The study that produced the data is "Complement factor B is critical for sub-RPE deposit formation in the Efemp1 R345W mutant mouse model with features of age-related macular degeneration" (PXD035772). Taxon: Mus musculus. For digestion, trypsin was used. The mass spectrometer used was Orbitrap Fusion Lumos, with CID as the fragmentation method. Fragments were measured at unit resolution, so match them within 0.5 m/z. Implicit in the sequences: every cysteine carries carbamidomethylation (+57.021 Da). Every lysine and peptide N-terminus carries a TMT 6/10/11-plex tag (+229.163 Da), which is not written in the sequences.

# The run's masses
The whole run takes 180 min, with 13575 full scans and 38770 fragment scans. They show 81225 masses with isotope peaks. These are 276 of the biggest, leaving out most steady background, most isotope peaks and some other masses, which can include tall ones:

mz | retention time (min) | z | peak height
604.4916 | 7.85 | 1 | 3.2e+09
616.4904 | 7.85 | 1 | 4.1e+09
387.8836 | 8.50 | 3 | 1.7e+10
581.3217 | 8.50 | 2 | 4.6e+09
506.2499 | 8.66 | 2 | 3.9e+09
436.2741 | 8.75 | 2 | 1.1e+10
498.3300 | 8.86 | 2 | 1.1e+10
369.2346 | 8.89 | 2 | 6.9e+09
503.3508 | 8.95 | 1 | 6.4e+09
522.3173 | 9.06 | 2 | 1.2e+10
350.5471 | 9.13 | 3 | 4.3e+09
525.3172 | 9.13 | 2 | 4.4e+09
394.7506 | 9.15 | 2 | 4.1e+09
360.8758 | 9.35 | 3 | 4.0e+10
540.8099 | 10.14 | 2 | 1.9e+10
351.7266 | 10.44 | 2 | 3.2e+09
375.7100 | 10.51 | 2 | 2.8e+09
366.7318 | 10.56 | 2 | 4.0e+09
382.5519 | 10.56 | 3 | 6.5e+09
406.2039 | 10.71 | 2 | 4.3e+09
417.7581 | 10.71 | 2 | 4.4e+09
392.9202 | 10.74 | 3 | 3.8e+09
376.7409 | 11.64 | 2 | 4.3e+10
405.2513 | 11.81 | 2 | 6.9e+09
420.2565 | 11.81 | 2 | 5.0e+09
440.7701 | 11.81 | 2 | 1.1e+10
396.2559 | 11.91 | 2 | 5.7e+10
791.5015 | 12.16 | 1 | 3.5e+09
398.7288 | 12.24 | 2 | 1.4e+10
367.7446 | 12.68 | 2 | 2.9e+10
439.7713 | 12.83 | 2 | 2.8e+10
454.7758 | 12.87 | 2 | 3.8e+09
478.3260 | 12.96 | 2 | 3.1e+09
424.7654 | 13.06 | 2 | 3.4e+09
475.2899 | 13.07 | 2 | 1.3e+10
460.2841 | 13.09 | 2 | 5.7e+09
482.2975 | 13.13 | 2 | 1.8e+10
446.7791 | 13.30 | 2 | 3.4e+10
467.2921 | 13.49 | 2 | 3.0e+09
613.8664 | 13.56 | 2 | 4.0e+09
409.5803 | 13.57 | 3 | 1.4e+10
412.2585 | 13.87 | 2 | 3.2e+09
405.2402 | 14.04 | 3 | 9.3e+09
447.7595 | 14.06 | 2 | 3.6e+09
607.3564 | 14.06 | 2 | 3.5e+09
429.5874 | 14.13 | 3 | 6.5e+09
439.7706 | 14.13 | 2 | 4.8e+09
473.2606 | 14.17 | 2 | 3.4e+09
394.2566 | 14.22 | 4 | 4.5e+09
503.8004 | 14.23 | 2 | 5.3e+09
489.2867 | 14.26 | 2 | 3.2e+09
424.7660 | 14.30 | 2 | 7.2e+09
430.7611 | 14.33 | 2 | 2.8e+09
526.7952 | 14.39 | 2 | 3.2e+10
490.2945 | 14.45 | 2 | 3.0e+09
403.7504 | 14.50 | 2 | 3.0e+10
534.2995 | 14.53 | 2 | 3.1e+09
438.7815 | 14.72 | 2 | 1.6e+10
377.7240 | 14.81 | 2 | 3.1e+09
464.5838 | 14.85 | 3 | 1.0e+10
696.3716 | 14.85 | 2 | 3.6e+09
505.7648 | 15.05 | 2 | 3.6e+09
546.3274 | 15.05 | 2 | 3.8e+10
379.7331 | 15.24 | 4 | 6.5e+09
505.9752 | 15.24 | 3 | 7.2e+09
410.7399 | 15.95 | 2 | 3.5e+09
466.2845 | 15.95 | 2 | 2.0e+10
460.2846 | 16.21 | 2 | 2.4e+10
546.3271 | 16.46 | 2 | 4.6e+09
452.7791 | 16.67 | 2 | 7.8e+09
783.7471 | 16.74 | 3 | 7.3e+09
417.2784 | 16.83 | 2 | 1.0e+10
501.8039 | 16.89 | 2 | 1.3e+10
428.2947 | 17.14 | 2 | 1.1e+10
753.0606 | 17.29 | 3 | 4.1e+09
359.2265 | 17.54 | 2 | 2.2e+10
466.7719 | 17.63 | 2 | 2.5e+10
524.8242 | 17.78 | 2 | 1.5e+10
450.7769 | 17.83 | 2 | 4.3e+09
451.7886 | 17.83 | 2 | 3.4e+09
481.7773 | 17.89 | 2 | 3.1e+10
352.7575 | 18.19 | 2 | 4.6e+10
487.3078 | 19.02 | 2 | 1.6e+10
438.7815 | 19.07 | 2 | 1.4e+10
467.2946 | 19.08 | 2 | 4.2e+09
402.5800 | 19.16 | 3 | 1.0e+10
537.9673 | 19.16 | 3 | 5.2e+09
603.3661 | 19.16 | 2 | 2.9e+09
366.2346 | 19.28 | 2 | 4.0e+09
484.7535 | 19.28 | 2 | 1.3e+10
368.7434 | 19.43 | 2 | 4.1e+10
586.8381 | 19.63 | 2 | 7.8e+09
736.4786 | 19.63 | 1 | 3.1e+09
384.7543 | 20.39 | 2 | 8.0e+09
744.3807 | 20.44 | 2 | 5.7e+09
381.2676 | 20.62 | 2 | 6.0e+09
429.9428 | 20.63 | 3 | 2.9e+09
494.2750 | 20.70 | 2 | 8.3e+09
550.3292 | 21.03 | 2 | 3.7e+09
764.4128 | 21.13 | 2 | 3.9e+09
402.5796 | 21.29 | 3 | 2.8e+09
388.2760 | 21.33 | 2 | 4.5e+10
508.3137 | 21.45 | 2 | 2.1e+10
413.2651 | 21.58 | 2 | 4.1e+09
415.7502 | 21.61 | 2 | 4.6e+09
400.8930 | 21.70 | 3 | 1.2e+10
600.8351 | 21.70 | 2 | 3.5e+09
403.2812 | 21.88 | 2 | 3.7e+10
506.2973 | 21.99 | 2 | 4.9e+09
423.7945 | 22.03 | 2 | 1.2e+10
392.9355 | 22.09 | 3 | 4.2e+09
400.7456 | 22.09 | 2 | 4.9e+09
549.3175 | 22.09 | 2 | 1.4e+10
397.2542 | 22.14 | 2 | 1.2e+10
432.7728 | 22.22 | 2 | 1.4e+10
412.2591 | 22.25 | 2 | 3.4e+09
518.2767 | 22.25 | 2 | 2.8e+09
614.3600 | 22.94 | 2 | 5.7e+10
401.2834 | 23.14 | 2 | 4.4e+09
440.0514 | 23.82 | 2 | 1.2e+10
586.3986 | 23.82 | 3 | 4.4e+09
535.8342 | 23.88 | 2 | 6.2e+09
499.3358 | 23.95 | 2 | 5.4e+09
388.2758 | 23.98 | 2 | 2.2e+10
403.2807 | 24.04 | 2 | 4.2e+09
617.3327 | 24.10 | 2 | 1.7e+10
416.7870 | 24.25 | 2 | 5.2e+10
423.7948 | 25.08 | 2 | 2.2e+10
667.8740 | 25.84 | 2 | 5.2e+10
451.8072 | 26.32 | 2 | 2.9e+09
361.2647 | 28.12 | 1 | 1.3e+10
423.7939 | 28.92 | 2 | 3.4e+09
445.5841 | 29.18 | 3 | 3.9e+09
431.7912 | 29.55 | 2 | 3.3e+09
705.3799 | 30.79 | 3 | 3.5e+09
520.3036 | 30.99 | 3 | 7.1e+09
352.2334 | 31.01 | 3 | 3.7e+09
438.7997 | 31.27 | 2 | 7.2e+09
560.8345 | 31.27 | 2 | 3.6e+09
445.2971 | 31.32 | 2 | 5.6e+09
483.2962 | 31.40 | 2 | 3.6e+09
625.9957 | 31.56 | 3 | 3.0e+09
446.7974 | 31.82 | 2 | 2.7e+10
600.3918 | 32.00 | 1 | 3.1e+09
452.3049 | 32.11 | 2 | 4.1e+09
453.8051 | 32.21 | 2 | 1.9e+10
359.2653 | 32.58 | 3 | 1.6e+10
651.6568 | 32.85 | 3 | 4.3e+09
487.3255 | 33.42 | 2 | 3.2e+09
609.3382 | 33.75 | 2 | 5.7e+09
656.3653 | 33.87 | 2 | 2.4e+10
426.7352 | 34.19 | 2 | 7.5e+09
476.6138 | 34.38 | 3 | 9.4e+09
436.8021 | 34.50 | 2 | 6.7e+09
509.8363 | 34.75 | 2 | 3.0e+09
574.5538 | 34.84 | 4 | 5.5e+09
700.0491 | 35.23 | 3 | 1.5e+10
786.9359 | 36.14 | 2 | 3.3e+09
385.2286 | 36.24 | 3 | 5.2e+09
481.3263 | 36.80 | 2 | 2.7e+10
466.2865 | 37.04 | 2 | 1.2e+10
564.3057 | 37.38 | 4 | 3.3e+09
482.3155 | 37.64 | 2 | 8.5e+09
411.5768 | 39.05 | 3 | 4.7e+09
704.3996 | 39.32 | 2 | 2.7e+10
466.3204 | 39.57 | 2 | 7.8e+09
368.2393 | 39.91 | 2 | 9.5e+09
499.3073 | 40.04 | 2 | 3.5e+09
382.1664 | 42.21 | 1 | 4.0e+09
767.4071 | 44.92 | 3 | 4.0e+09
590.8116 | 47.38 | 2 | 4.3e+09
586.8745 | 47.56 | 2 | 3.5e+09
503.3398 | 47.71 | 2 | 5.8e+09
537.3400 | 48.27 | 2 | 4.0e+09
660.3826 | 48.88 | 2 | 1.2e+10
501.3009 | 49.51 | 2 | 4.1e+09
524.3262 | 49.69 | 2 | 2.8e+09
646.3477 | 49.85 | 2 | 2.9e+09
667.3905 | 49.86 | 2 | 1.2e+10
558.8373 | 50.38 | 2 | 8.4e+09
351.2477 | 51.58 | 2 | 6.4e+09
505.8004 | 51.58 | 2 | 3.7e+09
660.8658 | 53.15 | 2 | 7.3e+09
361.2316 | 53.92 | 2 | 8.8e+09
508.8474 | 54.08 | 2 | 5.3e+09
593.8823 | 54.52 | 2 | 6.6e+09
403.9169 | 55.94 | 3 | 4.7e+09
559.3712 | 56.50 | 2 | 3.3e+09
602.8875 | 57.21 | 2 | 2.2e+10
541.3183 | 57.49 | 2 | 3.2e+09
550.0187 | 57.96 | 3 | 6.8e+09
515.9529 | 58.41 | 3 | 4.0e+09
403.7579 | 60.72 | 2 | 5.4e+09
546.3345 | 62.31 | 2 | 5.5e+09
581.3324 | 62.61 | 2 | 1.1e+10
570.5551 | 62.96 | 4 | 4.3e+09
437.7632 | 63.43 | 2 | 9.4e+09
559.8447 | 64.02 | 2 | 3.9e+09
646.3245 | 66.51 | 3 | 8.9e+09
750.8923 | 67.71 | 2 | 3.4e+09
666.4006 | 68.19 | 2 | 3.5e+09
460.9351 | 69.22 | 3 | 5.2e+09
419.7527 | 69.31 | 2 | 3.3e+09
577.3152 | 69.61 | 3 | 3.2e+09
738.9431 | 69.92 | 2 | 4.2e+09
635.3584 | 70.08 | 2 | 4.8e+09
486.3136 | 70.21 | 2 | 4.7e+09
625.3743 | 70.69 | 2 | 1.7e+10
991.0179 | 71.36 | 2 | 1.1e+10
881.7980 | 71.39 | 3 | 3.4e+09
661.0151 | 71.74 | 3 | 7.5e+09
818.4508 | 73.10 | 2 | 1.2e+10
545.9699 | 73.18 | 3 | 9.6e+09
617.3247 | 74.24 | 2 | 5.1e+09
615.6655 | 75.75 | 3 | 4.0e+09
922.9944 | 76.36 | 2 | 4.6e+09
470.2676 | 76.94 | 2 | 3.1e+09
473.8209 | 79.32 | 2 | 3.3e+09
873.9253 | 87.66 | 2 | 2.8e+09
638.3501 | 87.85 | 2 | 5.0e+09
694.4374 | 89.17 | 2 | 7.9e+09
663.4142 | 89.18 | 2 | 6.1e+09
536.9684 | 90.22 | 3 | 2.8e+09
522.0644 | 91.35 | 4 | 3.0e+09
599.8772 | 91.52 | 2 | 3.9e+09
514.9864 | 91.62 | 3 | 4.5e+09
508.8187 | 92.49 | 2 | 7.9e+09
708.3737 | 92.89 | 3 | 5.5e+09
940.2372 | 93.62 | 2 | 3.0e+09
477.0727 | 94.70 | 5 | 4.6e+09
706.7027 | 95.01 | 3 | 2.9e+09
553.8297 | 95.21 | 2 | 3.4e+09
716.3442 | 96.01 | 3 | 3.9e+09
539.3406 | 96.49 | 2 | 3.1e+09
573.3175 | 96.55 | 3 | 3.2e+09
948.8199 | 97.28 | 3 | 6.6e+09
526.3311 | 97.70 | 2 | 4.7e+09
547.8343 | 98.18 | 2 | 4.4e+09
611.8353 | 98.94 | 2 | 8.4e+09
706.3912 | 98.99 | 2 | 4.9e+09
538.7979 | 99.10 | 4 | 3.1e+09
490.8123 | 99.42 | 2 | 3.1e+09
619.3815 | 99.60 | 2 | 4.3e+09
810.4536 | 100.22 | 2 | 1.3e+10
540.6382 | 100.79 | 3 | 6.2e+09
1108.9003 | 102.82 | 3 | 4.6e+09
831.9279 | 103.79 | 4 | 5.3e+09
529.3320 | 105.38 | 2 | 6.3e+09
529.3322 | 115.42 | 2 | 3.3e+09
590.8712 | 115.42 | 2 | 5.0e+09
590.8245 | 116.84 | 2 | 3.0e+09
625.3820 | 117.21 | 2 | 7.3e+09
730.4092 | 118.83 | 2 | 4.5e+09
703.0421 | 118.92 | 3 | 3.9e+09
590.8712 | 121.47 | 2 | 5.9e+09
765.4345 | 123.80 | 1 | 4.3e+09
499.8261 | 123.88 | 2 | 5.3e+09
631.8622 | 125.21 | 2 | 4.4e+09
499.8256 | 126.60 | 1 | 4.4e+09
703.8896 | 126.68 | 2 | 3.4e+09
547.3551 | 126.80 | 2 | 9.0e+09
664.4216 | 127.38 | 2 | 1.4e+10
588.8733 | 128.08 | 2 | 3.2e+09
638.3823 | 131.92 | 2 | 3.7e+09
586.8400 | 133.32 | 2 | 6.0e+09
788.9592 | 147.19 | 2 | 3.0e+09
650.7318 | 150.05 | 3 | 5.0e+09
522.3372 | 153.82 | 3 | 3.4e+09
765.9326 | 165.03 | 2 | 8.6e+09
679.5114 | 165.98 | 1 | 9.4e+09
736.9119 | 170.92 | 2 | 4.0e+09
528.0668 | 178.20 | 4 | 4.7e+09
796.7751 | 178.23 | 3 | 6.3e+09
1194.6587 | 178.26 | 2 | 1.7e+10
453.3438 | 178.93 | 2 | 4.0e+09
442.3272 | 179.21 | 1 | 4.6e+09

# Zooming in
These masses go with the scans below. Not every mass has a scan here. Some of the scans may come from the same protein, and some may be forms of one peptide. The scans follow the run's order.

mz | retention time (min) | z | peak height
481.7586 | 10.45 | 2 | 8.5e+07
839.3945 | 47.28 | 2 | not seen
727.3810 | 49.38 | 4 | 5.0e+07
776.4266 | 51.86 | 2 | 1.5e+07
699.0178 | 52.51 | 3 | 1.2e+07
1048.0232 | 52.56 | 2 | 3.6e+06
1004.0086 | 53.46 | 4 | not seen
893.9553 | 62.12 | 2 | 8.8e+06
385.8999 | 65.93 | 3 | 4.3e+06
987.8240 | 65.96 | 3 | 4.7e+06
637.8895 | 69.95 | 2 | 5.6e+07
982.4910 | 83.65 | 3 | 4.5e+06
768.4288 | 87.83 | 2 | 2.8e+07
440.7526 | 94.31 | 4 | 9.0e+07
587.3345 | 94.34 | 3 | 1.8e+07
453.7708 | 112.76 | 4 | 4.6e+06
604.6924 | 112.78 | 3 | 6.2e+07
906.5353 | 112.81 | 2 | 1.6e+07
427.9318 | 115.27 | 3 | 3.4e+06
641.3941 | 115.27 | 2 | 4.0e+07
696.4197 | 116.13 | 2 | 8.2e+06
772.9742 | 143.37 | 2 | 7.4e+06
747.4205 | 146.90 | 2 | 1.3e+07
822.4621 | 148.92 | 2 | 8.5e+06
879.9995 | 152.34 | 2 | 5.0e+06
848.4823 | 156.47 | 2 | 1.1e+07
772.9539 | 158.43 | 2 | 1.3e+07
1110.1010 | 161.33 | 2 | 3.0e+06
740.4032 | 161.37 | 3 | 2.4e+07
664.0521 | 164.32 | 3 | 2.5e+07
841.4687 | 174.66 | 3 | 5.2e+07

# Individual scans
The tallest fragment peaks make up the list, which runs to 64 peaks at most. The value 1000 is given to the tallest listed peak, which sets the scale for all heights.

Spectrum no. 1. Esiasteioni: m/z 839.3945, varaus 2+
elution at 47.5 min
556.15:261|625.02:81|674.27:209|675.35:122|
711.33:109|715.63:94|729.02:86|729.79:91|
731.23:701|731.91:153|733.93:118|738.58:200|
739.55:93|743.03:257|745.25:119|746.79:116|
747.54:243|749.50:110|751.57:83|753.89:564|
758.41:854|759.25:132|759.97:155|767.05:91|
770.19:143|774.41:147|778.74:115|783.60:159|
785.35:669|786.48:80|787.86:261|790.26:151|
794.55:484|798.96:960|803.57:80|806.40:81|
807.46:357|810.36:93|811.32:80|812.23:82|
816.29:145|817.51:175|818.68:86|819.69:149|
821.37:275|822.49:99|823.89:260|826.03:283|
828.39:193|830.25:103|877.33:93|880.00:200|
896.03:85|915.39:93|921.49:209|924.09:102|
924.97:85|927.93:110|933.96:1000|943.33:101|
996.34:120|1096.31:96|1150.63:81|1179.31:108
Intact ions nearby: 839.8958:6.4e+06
Best hit: no peptide assigned

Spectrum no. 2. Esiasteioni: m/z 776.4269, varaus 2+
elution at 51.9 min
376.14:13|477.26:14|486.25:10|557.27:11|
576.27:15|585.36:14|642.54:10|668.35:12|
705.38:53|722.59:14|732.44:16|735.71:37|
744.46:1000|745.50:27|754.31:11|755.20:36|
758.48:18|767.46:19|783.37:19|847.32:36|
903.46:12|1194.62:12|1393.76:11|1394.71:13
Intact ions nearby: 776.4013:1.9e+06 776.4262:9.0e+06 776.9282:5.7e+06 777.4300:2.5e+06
Best hit: QQVM[Oxidation]DEVTK
Confidence in the match: probable
From: Mitochondrial calcium uniporter regulator 1 (Mcur1, Q9CXD6)
What each peak is:
705.38,y4
847.32,b5
477.26,y2
557.27,a3
486.25,b2

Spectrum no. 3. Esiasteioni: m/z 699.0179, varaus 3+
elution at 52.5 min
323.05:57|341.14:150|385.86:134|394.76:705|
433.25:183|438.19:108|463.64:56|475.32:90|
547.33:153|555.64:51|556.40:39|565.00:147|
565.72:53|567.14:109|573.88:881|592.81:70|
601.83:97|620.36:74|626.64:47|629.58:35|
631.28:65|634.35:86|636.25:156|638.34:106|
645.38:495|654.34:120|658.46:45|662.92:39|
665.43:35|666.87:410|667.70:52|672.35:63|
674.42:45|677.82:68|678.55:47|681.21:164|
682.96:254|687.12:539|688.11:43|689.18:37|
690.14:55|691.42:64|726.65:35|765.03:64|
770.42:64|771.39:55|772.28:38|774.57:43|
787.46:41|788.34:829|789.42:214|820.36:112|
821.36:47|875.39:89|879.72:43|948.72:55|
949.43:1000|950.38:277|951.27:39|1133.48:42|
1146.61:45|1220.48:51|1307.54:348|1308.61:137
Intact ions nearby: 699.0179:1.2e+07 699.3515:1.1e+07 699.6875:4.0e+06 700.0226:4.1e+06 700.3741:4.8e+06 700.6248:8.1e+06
Best hit: M[Oxidation]NESLEPSSSPGSNGK
Confidence in the match: confident
From: Ras-related protein Rab-3D (Rab3d, P35276)
What each peak is:
949.43,b6
573.88,y10^2+
788.34,y6
394.76,y6^2+
645.38,b10-18^2+
1307.54,b10
950.38,b6 isotope
789.42,y6 isotope
433.25,y2
547.33,y3
565.00,y10-18^2+
1308.61,b10 isotope
654.34,b10^2+
820.36,b5
567.14,b8^2+
438.19,y7^2+
638.34,y11^2+
601.83,b9-18^2+
475.32,b6^2+
875.39,y7
634.35,y4
620.36,b3
770.42,y6-18
691.42,y5
1220.48,b9
821.36,b5 isotope
674.42,y5-17
1146.61,y10
1133.48,b8

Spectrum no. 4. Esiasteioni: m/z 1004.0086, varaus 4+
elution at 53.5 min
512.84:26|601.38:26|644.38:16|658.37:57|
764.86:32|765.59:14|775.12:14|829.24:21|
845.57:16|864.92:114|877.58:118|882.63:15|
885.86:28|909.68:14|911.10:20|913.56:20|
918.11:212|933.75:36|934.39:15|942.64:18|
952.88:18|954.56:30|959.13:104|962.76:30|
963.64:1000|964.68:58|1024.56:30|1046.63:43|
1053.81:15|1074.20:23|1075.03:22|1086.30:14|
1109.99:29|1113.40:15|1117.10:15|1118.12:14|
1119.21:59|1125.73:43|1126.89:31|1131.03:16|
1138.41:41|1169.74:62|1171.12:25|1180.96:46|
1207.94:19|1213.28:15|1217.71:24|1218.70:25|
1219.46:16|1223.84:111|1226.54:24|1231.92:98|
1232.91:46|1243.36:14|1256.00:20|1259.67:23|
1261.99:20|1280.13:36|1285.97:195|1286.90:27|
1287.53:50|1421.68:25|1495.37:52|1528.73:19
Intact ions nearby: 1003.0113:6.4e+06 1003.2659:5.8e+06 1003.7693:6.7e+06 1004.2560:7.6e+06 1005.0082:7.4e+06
Best hit: none found

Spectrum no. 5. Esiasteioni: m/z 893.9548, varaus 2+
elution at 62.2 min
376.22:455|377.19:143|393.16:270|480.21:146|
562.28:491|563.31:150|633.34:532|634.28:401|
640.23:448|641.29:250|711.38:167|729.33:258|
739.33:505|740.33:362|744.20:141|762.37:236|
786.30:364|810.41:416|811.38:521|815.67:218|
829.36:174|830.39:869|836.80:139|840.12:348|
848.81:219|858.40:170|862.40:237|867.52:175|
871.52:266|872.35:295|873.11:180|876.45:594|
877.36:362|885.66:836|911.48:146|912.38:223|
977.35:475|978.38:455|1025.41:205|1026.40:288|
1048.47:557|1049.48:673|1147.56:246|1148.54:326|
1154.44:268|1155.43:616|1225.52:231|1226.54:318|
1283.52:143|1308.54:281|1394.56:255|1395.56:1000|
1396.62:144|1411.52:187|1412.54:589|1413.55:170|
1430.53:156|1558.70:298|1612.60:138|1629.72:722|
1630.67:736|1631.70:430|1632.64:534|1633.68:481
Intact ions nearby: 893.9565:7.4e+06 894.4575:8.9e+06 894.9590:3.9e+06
Best hit: YSCVATNEAGEK
Confidence in the match: confident
From: Hemicentin-1 (Hmcn1, D3YXG0)
What each peak is:
876.45,y6
1048.47,y8
633.34,y4
739.33,b4
562.28,y3
977.35,y7
376.22,y1
640.23,b3
810.41,b5
877.36,y6 isotope
393.16,b1
1154.44,b8
1394.56,y11 or b11-17
1147.56,y9
762.37,y5
1225.52,b9
1025.41,b7
1411.52,b11
858.40,y6-18
711.38,a4
563.31,y3 isotope
480.21,b2
911.48,b6
377.19,y1 isotope

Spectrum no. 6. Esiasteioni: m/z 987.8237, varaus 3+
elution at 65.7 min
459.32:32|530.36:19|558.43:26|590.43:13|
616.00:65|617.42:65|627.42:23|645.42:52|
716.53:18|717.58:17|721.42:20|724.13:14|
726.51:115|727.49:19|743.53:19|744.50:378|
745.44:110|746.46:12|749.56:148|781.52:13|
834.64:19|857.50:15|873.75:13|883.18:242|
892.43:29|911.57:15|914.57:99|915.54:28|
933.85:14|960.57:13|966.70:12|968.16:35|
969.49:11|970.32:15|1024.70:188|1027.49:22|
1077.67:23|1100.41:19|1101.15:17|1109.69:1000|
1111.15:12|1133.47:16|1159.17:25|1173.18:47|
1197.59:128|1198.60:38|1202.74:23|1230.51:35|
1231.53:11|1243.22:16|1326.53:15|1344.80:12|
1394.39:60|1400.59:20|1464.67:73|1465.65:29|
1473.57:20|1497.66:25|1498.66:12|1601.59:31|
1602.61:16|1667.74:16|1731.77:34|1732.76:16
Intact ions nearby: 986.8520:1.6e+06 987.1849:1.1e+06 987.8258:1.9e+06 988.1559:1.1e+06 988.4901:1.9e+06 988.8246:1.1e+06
Best hit: QTVSVP[Oxidation]GP[Oxidation]P[Oxidation]GPP[Oxidation]GPP[Oxidation]GPP[Oxidation]GAM[Oxidation]GASAGQVR
Confidence in the match: likely
From: Collagen alpha-1(XVIII) chain (Col18a1, P39061), if the peptide is right
What each peak is:
1109.69,y24^2+
744.50,b5
883.18,y19^2+
1024.70,y22^2+
749.56,y16^2+
1197.59,b10
726.51,b5-18
745.44,y8
914.57,b7
1464.67,b13
617.42,y6
616.00,y13^2+
1394.39,b28^2+
645.42,b4
1173.18,b23^2+
1198.60,b10 isotope
968.16,y21^2+
1230.51,y13
1731.77,b16
1465.65,b13 isotope
892.43,y9
915.54,b7 isotope
558.43,b3
1497.66,y16
1159.17,y25^2+
627.42,b4-18
1202.74,y26^2+
1027.49,b8
727.49,b5-18 isotope
1732.76,b16 isotope
1498.66,y16 isotope
746.46,y8 isotope
1231.53,y13 isotope

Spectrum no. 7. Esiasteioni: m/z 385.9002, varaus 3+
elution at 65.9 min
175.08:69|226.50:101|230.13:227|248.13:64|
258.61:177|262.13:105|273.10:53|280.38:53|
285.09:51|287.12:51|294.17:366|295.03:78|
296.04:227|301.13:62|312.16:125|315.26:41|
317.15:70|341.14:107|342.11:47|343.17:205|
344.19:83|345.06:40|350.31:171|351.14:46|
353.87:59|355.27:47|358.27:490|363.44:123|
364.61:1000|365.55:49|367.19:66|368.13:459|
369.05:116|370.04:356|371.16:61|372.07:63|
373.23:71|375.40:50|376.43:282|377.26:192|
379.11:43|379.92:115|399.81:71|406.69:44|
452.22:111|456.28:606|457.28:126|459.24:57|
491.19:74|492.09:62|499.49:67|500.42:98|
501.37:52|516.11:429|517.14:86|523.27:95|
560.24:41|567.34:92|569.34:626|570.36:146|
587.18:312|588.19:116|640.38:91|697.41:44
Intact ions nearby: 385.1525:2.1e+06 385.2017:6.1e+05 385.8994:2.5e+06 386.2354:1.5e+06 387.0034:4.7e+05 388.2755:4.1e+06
Best hit: LLLAGM[Oxidation]HR
Confidence in the match: confident
From: GATOR2 complex protein MIOS (Mios, Q8VE19)
What each peak is:
569.34,b3
456.28,b2
516.11,y4
294.17,y5^2+
587.18,y5
230.13,y3^2+
343.17,b1
258.61,y4^2+
570.36,b3 isotope
457.28,b2 isotope
312.16,y2
588.19,y5 isotope
379.92,parent-18^3+
640.38,b4
517.14,y4 isotope
491.19,b7^2+
175.08,y1
459.24,y3
697.41,b5
315.26,a1

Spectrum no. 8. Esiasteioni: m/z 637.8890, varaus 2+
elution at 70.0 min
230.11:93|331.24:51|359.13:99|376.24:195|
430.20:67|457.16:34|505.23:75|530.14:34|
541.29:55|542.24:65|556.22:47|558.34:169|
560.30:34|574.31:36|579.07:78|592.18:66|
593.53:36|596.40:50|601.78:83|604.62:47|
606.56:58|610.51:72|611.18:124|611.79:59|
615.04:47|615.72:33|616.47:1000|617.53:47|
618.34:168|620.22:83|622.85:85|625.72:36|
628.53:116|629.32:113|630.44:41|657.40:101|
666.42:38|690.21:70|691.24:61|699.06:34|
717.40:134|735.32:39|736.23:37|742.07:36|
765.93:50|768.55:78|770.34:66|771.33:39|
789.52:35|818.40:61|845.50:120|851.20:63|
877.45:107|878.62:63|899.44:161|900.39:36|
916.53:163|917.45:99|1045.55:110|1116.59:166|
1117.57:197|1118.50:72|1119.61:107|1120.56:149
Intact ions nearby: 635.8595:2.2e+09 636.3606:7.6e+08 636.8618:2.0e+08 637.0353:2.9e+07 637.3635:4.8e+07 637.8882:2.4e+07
Best hit: EAQVLEK
Confidence in the match: confident
From: Rhotekin (Rtkn, Q8C6B2)
What each peak is:
376.24,y1
558.34,b3
618.34,y3
916.53,y6
899.44,b6
717.40,y4
845.50,y5
657.40,b4
917.45,y6 isotope
505.23,y2
430.20,b2
770.34,b5
541.29,b3-17
331.24,a1
771.33,b5 isotope
900.39,b6 isotope

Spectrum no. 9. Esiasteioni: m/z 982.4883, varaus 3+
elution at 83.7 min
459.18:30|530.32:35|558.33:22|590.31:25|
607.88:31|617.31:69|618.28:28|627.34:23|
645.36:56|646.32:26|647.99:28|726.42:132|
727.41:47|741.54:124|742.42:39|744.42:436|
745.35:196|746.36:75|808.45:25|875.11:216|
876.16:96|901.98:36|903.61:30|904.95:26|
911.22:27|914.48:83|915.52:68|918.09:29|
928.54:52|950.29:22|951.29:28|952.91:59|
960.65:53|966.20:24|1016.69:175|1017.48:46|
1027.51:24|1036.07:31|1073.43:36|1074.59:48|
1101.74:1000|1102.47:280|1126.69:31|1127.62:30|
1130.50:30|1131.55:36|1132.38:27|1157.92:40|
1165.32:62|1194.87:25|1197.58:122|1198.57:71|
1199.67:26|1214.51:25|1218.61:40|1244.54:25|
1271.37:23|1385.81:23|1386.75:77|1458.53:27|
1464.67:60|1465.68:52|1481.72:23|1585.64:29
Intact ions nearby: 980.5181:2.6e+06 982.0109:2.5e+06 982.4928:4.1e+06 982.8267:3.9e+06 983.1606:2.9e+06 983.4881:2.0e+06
Best hit: QTVSVP[Oxidation]GP[Oxidation]P[Oxidation]GPP[Oxidation]GPP[Oxidation]GPP[Oxidation]GAMGASAGQVR
Confidence in the match: likely
Also possible: QTVSVP[Oxidation]GP[Oxidation]P[Oxidation]GPP[Oxidation]GPP[Oxidation]GP[Oxidation]PGAMGASAGQVR (unlikely)
The site of the modification is ambiguous.
From: Collagen alpha-1(XVIII) chain (Col18a1, P39061), if the peptide is right
What each peak is, taking the likeliest candidate:
1101.74,y24^2+
744.42,b5
875.11,y19^2+
745.35,y8
1016.69,y22^2+
726.42,b5-18
741.54,y16^2+
1197.58,b10
914.48,b7
746.36,y8 isotope
1198.57,b10 isotope
617.31,y6
1464.67,b13
645.36,b4
1465.68,b13 isotope
903.61,y20^2+
618.28,y6 isotope
646.32,b4 isotope
1214.51,y13
1027.51,b8
1481.72,y16
558.33,b3

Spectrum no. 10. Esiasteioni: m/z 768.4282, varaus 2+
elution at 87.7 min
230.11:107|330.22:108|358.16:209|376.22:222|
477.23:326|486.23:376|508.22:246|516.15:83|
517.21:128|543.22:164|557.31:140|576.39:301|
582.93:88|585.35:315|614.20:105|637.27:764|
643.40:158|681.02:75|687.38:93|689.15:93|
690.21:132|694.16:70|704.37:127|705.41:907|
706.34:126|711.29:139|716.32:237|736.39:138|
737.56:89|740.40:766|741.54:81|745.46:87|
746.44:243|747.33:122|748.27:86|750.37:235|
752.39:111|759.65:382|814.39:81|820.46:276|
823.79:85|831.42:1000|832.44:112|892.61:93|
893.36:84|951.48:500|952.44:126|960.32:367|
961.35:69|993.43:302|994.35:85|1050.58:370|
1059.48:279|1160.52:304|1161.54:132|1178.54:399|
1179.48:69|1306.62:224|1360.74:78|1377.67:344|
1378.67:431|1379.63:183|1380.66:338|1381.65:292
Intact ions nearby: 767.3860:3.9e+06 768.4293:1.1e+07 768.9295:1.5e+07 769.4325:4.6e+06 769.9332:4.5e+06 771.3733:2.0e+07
Relative to scan 2, the neutral mass is about 16.00 Da lighter. The peaks in common include that scan's b2, y2 and y4. Shifted by that mass: scan 2's b5 to 831.42.
Best hit: QQVMDEVTK
Confidence in the match: confident
From: Mitochondrial calcium uniporter regulator 1 (Mcur1, Q9CXD6)
What each peak is:
831.42,b5
705.41,y4
951.48,y6
1178.54,y8
759.65,parent-18^2+
486.23,b2
1050.58,y7
960.32,b6
477.23,y2
585.35,b3
1160.52,b8
576.39,y3
1059.48,b7
820.46,y5
716.32,b4
376.22,y1
358.16,b1
557.31,a3
952.44,y6 isotope
706.34,y4 isotope
832.44,b5 isotope
330.22,a1
687.38,y4-18
814.39,b5-17
1179.48,y8 isotope
961.35,b6 isotope

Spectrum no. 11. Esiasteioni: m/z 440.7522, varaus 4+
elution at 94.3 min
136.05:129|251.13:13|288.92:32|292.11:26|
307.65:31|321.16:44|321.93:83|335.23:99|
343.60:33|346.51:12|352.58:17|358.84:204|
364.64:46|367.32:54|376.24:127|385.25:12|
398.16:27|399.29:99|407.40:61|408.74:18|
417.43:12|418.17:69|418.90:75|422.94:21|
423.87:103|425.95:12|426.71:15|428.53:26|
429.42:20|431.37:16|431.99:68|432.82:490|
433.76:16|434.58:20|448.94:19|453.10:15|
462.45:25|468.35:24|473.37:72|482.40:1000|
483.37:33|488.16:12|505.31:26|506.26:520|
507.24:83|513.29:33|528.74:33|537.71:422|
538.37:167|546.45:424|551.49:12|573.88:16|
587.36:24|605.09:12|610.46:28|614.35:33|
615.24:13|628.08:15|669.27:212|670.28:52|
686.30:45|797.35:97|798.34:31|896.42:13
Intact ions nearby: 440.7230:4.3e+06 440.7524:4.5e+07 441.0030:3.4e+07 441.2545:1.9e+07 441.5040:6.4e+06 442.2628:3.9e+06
Best hit: EFYQVLHTHK
Confidence in the match: confident
From: Inositol polyphosphate-5-phosphatase A (Inpp5a, Q7TNC9)
What each peak is:
482.40,y6^2+
506.26,b2
432.82,y5^2+
546.45,y7^2+
669.27,b3
358.84,y7-18^3+ or y7-17^3+
136.05,imm. Y
376.24,y1
423.87,y5-18^2+
335.23,b3^2+
399.29,b4^2+
797.35,b4
507.24,b2 isotope
321.93,y6^3+
473.37,y6-18^2+
670.28,b3 isotope
513.29,y2
614.35,y3
307.65,y3^2+
798.34,b4 isotope
505.31,b6^2+
615.24,y3 isotope
896.42,b5

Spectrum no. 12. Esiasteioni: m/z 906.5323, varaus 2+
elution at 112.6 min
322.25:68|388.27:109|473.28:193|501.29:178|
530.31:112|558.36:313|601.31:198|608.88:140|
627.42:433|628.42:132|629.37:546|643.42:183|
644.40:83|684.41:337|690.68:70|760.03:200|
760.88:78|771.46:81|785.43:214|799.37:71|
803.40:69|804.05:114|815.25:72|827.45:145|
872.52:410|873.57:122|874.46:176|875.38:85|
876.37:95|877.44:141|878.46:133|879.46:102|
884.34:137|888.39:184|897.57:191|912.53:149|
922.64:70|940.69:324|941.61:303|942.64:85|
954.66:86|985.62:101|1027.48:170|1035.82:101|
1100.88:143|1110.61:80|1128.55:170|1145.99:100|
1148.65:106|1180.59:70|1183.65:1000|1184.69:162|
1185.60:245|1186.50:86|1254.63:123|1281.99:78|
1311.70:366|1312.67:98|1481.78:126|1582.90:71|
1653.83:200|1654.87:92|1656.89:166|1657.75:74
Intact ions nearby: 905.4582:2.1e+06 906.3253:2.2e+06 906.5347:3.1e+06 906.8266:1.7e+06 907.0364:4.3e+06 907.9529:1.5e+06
Best hit: TGIGAPTISTGPPGK
Confidence in the match: confident
From: Chitinase-like protein 3 (Chil3, O35744)
What each peak is:
1183.65,y10
629.37,b5
627.42,y4
872.52,y7
1311.70,y12
684.41,y5
940.69,b8
558.36,b4
1185.60,b11
785.43,y6
601.31,a5
473.28,a3
897.57,parent-18^2+
501.29,b3
1128.55,b10
1027.48,b9
1184.69,y10 isotope
912.53,a8
827.45,b7
628.42,y4 isotope
1481.78,y14
1254.63,y11
873.57,y7 isotope
530.31,y3
388.27,b2
985.62,y8
1312.67,y12 isotope
1186.50,b11 isotope
1110.61,b10-18
799.37,a7
922.64,b8-18

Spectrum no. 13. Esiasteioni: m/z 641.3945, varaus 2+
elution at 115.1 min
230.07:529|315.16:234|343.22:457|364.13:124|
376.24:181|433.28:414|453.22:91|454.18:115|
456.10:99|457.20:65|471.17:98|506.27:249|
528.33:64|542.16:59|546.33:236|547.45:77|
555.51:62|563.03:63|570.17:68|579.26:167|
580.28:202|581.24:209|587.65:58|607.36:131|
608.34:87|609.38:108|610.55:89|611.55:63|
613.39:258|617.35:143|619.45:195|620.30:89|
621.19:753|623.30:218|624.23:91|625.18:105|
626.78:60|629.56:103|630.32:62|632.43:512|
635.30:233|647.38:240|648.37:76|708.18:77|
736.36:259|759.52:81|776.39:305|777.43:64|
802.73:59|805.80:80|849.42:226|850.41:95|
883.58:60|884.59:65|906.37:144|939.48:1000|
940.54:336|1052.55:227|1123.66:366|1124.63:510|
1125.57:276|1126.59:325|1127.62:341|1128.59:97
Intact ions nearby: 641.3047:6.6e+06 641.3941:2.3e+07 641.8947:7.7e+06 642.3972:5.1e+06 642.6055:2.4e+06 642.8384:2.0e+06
Best hit: IYETLGK
Confidence in the match: confident
From: Unconventional myosin-VIIa (Myo7a, P97479)
What each peak is:
939.48,y6
632.43,parent-18^2+
343.22,b1
433.28,y2
940.54,y6 isotope
776.39,y5
736.36,b4
506.27,b2
647.38,y4
546.33,y3
315.16,a1
635.30,b3
849.42,b5
376.24,y1
906.37,b6
617.35,b3-18
607.36,a3
850.41,b5 isotope
547.45,y3 isotope
648.37,y4 isotope
777.43,y5 isotope
528.33,y3-18

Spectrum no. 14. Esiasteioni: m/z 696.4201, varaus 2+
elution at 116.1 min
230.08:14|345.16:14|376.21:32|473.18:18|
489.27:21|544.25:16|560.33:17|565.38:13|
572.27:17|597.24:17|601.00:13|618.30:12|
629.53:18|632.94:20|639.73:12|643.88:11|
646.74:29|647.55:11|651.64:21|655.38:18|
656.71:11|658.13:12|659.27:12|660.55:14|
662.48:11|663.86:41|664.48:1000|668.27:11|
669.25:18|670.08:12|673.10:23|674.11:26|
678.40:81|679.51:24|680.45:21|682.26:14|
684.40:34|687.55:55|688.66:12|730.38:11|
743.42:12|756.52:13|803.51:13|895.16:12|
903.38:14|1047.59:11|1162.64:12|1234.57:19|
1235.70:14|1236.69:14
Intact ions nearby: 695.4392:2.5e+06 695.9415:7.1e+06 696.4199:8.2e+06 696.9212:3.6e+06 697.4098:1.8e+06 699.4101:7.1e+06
Best hit: DQVM[Oxidation]LALK
Confidence in the match: probable
From: Thyroid hormone receptor interactor 11 (Trip11, B2RY51)
What each peak is:
687.55,parent-18^2+
376.21,y1
489.27,y2

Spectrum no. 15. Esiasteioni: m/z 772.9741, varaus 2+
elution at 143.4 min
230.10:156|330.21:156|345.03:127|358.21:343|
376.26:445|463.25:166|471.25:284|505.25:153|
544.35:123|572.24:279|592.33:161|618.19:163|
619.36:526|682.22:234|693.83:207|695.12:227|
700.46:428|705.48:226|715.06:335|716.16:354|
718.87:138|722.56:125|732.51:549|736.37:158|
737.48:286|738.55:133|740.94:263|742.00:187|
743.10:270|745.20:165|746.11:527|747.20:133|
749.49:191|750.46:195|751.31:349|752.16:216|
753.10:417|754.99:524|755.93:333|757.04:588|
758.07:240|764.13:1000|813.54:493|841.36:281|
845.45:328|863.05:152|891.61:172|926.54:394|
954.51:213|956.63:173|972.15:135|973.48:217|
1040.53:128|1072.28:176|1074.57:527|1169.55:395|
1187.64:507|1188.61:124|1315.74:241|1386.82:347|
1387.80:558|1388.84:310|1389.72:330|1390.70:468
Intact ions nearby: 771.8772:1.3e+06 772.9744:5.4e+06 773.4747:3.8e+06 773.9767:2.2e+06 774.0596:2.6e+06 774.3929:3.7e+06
Best hit: QLTQLINEK
Confidence in the match: confident
From: Thyroid hormone receptor interactor 11 (Trip11, B2RY51)
What each peak is:
764.13,parent-18^2+
732.51,y4
1074.57,y7
619.36,y3
1187.64,y8
813.54,b5
376.26,y1
700.46,b4
1169.55,b8
926.54,b6
358.21,b1
845.45,y5
471.25,b2
572.24,b3
973.48,y6
956.63,y6-17
330.21,a1
505.25,y2
1040.53,b7
1188.61,y8 isotope
544.35,a3

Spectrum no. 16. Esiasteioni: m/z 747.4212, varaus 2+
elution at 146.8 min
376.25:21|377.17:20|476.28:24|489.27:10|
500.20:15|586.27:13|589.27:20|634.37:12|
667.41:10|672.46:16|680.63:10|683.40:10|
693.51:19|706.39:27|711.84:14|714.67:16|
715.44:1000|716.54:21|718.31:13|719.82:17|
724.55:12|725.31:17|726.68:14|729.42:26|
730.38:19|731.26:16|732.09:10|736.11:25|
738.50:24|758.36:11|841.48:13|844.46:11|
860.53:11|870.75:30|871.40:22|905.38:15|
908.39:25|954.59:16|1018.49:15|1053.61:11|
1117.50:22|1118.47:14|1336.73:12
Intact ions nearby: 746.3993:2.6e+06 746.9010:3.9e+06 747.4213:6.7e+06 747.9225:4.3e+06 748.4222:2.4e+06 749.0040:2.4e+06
Best hit: FVLM[Oxidation]ATPNLSR
Confidence in the match: probable
From: Arf-GAP with GTPase, ANK repeat and PH domain-containing protein 1 (Agap1, E9Q3K3)
What each peak is:
908.39,b6
476.28,b2
738.50,parent-18^2+
1117.50,y10
1118.47,y10 isotope

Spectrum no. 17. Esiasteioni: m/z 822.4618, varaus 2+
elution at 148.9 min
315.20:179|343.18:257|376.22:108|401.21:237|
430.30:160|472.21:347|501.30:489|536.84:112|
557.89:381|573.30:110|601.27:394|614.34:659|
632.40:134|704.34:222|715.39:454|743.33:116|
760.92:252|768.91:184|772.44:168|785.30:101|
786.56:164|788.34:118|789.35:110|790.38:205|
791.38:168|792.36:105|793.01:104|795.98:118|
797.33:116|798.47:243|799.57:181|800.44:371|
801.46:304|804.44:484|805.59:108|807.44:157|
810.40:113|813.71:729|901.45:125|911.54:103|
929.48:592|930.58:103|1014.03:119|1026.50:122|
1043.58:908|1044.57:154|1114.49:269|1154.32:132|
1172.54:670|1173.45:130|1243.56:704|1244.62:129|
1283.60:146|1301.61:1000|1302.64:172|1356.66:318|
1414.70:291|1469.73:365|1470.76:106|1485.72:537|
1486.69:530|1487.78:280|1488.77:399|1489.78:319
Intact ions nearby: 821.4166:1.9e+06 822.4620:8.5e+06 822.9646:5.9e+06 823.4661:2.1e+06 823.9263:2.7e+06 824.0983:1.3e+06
Best hit: IEENTLNAELLR
Confidence in the match: confident
From: Desmoglein-3 (Dsg3, O35902)
What each peak is:
1301.61,y11
1043.58,y9
813.71,parent-18^2+
1243.56,b9
1172.54,y10
929.48,y8
715.39,y6
601.27,y5 or b3
1469.73,b11
472.21,b2
1356.66,b10
1114.49,b8
343.18,b1
798.47,b5-18
401.21,y3
315.20,a1
1302.64,y11 isotope
1044.57,y9 isotope
1283.60,y11-18
1173.45,y10 isotope
1244.62,b9 isotope
901.45,a6
1026.50,b7-17 or y9-17
788.34,a5
810.40,y7-18
573.30,a3
1470.76,b11 isotope
930.58,y8 isotope
911.54,b6-18 or y8-18

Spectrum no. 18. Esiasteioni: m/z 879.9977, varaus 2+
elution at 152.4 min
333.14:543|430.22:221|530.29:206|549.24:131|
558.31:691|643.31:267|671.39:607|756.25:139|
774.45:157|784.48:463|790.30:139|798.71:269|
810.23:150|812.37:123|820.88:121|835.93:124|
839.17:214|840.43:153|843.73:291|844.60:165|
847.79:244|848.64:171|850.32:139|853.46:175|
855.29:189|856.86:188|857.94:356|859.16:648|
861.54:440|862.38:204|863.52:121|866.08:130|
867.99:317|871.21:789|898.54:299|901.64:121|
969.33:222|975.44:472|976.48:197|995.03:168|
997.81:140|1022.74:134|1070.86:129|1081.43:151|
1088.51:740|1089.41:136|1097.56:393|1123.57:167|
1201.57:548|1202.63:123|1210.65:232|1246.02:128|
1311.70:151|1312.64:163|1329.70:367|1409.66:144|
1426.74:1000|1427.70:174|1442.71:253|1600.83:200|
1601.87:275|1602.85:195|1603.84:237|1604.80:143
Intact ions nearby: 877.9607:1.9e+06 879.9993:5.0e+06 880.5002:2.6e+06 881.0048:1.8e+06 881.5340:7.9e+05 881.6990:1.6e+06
Best hit: SLQILNAQITDTGR
Confidence in the match: confident
From: Hemicentin-1 (Hmcn1, D3YXG0)
What each peak is:
1426.74,b11
871.21,parent-18^2+
1088.51,y10
558.31,b3
671.39,b4
1201.57,y11
333.14,y3
975.44,y9
784.48,b5
861.54,y8
1097.56,b8
1329.70,y12
898.54,b6
643.31,a4
1442.71,y13
1210.65,b9
430.22,b2
530.29,a3
862.38,y8 isotope
976.48,y9 isotope
1427.70,b11 isotope
1312.64,y12-17
1311.70,b10
1409.66,b11-17
790.30,y7
1089.41,y10 isotope
549.24,y5
1202.63,y11 isotope

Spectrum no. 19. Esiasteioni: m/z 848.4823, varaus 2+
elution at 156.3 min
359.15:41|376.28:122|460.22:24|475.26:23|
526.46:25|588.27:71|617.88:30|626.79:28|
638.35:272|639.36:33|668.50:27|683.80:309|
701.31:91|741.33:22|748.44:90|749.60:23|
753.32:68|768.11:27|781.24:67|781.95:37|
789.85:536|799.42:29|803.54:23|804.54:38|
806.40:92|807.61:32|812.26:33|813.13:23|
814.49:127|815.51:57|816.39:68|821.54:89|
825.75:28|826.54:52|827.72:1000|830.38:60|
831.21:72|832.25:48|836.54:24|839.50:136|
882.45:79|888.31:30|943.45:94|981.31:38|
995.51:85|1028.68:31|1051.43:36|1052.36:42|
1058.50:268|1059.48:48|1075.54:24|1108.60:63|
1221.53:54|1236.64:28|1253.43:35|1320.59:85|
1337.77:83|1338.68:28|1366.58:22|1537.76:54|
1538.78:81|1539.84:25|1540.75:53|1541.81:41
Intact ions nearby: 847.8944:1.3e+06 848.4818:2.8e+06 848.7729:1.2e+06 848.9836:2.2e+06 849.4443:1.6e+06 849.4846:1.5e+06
Best hit: ETQLLEDYVK
Confidence in the match: confident
From: Endoplasmic reticulum mannosyl-oligosaccharide 1,2-alpha-mannosidase (Man1b1, A2AJ15)
What each peak is:
638.35,y3
1058.50,b7
839.50,parent-18^2+
814.49,b5
376.28,y1
943.45,b6
701.31,b4
1320.59,b9
995.51,y6
1337.77,y9
882.45,y5
588.27,b3
753.32,y4
1108.60,y7
815.51,b5 isotope
1221.53,b8
1059.48,b7 isotope
639.36,y3 isotope
1236.64,y8
1338.68,y9 isotope
460.22,b2
475.26,y2

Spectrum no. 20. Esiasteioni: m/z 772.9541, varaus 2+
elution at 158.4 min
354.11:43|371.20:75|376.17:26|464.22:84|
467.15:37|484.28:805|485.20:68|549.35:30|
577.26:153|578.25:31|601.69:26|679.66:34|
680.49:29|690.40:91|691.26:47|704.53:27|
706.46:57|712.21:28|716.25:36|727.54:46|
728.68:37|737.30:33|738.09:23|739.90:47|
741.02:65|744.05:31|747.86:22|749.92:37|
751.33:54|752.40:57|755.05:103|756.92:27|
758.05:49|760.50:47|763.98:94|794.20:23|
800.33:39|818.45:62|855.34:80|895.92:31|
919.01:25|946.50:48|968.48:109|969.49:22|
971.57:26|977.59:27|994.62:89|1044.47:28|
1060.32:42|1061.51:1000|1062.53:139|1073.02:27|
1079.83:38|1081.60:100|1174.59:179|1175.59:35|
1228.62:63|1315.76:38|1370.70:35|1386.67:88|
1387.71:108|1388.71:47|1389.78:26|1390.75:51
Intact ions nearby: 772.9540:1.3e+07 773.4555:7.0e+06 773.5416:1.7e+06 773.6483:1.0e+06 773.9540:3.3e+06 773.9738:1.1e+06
Best hit: SFIIQQDIPVR
Confidence in the match: confident
From: Murinoglobulin-1 (Mug1, P28665)
What each peak is:
1061.51,b7
484.28,y4
1174.59,b8
577.26,b3
1062.53,b7 isotope
968.48,y8
1081.60,y9
763.98,parent-18^2+
690.40,b4
464.22,b2
855.34,y7
371.20,y3
485.20,y4 isotope
1228.62,y10
818.45,b5
946.50,b6
691.26,b4 isotope
354.11,y3-17
800.33,b5-18
467.15,y4-17
1175.59,b8 isotope
1370.70,b10
578.25,b3 isotope
549.35,a3
1044.47,b7-17
969.49,y8 isotope

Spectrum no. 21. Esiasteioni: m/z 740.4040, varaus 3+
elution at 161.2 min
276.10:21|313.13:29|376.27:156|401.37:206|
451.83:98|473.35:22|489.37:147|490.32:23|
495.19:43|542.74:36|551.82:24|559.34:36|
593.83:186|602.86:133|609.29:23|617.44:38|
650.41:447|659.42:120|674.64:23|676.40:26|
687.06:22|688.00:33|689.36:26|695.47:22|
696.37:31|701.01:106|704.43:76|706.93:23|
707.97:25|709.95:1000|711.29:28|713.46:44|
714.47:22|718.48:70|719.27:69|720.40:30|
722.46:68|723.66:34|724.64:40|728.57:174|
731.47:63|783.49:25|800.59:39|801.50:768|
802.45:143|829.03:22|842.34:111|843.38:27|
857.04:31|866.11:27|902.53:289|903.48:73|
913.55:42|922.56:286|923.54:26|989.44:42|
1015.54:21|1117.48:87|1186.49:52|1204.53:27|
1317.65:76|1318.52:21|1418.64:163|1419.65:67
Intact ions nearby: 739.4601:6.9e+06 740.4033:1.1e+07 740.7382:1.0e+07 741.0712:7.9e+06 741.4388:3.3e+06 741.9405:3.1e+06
Best hit: EGPEAEFQSLTPSQIK
Confidence in the match: confident
From: Uncharacterized protein C1orf198 homolog (Q8C3W1)
What each peak is:
709.95,b11^2+
801.50,y5
650.41,b10-18^2+
902.53,y6
922.56,b15^2+
401.37,y5^2+
593.83,b9-18^2+
1418.64,b11
376.27,y1
489.37,y2
802.45,y5 isotope
602.86,b9^2+
659.42,b10^2+
842.34,b6
701.01,b11-18^2+
451.83,y6^2+
1117.48,b8
1317.65,b10
704.43,y4
903.48,y6 isotope
1419.65,b11 isotope
1186.49,b9-18
713.46,b5
989.44,b7
913.55,b15-18^2+
617.44,y3
559.34,b8^2+
857.04,b14-18^2+
1204.53,b9
843.38,b6 isotope
689.36,y10^2+
783.49,y5-18
551.82,y8^2+
490.32,y2 isotope
714.47,b5 isotope
1318.52,b10 isotope
1015.54,y7

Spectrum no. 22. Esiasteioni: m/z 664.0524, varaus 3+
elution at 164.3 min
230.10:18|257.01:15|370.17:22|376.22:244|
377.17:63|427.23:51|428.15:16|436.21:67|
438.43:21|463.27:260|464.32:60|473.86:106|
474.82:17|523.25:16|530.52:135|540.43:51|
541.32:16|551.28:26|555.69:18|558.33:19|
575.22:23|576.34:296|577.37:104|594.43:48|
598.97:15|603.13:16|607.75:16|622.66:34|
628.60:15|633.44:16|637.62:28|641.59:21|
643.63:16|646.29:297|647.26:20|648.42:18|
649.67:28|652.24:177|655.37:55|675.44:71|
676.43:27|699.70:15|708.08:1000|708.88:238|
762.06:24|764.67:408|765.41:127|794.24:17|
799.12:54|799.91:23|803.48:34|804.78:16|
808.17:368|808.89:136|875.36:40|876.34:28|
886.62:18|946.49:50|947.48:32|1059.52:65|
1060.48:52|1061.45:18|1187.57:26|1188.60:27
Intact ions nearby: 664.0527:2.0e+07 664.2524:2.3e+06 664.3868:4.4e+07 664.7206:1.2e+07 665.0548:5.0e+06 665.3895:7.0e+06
Best hit: M[Oxidation]QQEIALQQVLSK
Confidence in the match: confident
From: Mitochondrial calcium uniporter regulator 1 (Mcur1, Q9CXD6)
What each peak is:
708.08,b10^2+
764.67,b11^2+
808.17,b12^2+
576.34,y3
463.27,y2
376.22,y1
530.52,b7^2+
473.86,b6^2+
577.37,y3 isotope
675.44,y4
1059.52,b7
464.32,y2 isotope
1060.48,b7 isotope
946.49,b6
594.43,b8^2+
875.36,b5
803.48,y5
947.48,b6 isotope
876.34,b5 isotope
676.43,y4 isotope
1187.57,b8

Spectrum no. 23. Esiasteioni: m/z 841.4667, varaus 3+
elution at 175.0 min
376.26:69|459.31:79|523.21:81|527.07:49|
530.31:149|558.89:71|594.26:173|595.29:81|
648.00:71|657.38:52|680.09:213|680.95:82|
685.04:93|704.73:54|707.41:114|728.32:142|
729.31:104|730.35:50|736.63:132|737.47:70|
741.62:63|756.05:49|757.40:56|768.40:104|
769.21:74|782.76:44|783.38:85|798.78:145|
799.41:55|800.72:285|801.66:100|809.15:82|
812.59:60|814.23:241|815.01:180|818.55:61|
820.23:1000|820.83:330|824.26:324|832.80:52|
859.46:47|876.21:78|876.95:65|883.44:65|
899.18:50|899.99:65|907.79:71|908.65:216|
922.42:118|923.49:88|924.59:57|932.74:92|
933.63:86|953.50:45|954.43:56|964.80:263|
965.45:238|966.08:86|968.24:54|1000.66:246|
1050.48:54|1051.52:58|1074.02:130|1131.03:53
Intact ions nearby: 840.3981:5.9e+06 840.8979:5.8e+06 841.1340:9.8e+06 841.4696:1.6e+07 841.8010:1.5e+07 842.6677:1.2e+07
Best hit: RTMQELEIELQSQLSMK
Confidence in the match: probable
What each peak is:
824.26,y12^2+
800.72,b11^2+
964.80,b14^2+
908.65,b13^2+
594.26,y3
1074.02,b16^2+
922.42,y6
707.41,y4
768.40,y11^2+
923.49,y6 isotope
595.29,y3 isotope
459.31,a2
376.26,y1
1050.48,y7

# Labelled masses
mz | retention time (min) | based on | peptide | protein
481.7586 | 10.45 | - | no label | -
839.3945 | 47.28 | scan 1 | no label | -
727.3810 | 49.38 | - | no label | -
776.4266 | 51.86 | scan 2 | QQVM[Oxidation]DEVTK | Mcur1
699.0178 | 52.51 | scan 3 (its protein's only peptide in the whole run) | M[Oxidation]NESLEPSSSPGSNGK | Rab3d (rests on one peptide)
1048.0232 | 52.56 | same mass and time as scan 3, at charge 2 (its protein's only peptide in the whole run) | M[Oxidation]NESLEPSSSPGSNGK | Rab3d (rests on one peptide)
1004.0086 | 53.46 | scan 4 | no label | -
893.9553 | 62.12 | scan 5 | YSCVATNEAGEK | Hmcn1
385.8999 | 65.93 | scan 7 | LLLAGM[Oxidation]HR | Mios
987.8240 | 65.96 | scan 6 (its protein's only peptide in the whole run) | QTVSVP[Oxidation]GP[Oxidation]P[Oxidation]GPP[Oxidation]GPP[Oxidation]GPP[Oxidation]GAM[Oxidation]GASAGQVR (uncertain) | Col18a1, if the peptide is right (rests on one peptide)
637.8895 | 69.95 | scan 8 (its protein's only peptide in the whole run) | EAQVLEK | Rtkn (rests on one peptide)
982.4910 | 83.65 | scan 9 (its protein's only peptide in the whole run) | QTVSVP[Oxidation]GP[Oxidation]P[Oxidation]GPP[Oxidation]GPP[Oxidation]GPP[Oxidation]GAMGASAGQVR (uncertain) | Col18a1, if the peptide is right (rests on one peptide)
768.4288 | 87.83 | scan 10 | QQVMDEVTK | Mcur1
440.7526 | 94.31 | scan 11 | EFYQVLHTHK | Inpp5a
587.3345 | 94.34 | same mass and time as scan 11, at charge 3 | EFYQVLHTHK | Inpp5a
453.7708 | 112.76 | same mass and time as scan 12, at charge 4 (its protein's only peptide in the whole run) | TGIGAPTISTGPPGK | Chil3 (rests on one peptide)
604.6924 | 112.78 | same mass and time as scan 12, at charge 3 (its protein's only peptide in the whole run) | TGIGAPTISTGPPGK | Chil3 (rests on one peptide)
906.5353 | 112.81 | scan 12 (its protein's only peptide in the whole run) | TGIGAPTISTGPPGK | Chil3 (rests on one peptide)
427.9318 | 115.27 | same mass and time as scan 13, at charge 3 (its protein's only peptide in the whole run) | IYETLGK | Myo7a (rests on one peptide)
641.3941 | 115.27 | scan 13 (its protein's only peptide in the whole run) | IYETLGK | Myo7a (rests on one peptide)
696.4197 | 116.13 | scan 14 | DQVM[Oxidation]LALK | Trip11
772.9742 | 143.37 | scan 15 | QLTQLINEK | Trip11
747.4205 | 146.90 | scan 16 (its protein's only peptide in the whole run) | FVLM[Oxidation]ATPNLSR | Agap1 (rests on one peptide)
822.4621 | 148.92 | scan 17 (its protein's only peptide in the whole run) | IEENTLNAELLR | Dsg3 (rests on one peptide)
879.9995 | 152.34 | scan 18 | SLQILNAQITDTGR | Hmcn1
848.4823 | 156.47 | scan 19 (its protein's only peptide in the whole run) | ETQLLEDYVK | Man1b1 (rests on one peptide)
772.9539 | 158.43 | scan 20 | SFIIQQDIPVR | Mug1
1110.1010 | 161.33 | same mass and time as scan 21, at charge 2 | EGPEAEFQSLTPSQIK | Uncharacterized protein C1orf198 homolog (Q8C3W1)
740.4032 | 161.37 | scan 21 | EGPEAEFQSLTPSQIK | Uncharacterized protein C1orf198 homolog (Q8C3W1)
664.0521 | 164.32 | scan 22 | M[Oxidation]QQEIALQQVLSK | Mcur1
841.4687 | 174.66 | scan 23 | RTMQELEIELQSQLSMK | -

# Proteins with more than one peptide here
- Scans 2, 10 and 22: 2 peptides of Mitochondrial calcium uniporter regulator 1 (Mcur1, Q9CXD6). These scans cover residues 192-204 and 239-247 of its 340 residues.
- Scans 5 and 18: 2 peptides of Hemicentin-1 (Hmcn1, D3YXG0). These scans cover residues 2643-2654 and 2926-2939 of its 5634 residues.
- Scans 14 and 15: 2 peptides of Thyroid hormone receptor interactor 11 (Trip11, B2RY51). These scans cover residues 802-810 and 1544-1551 of its 1976 residues.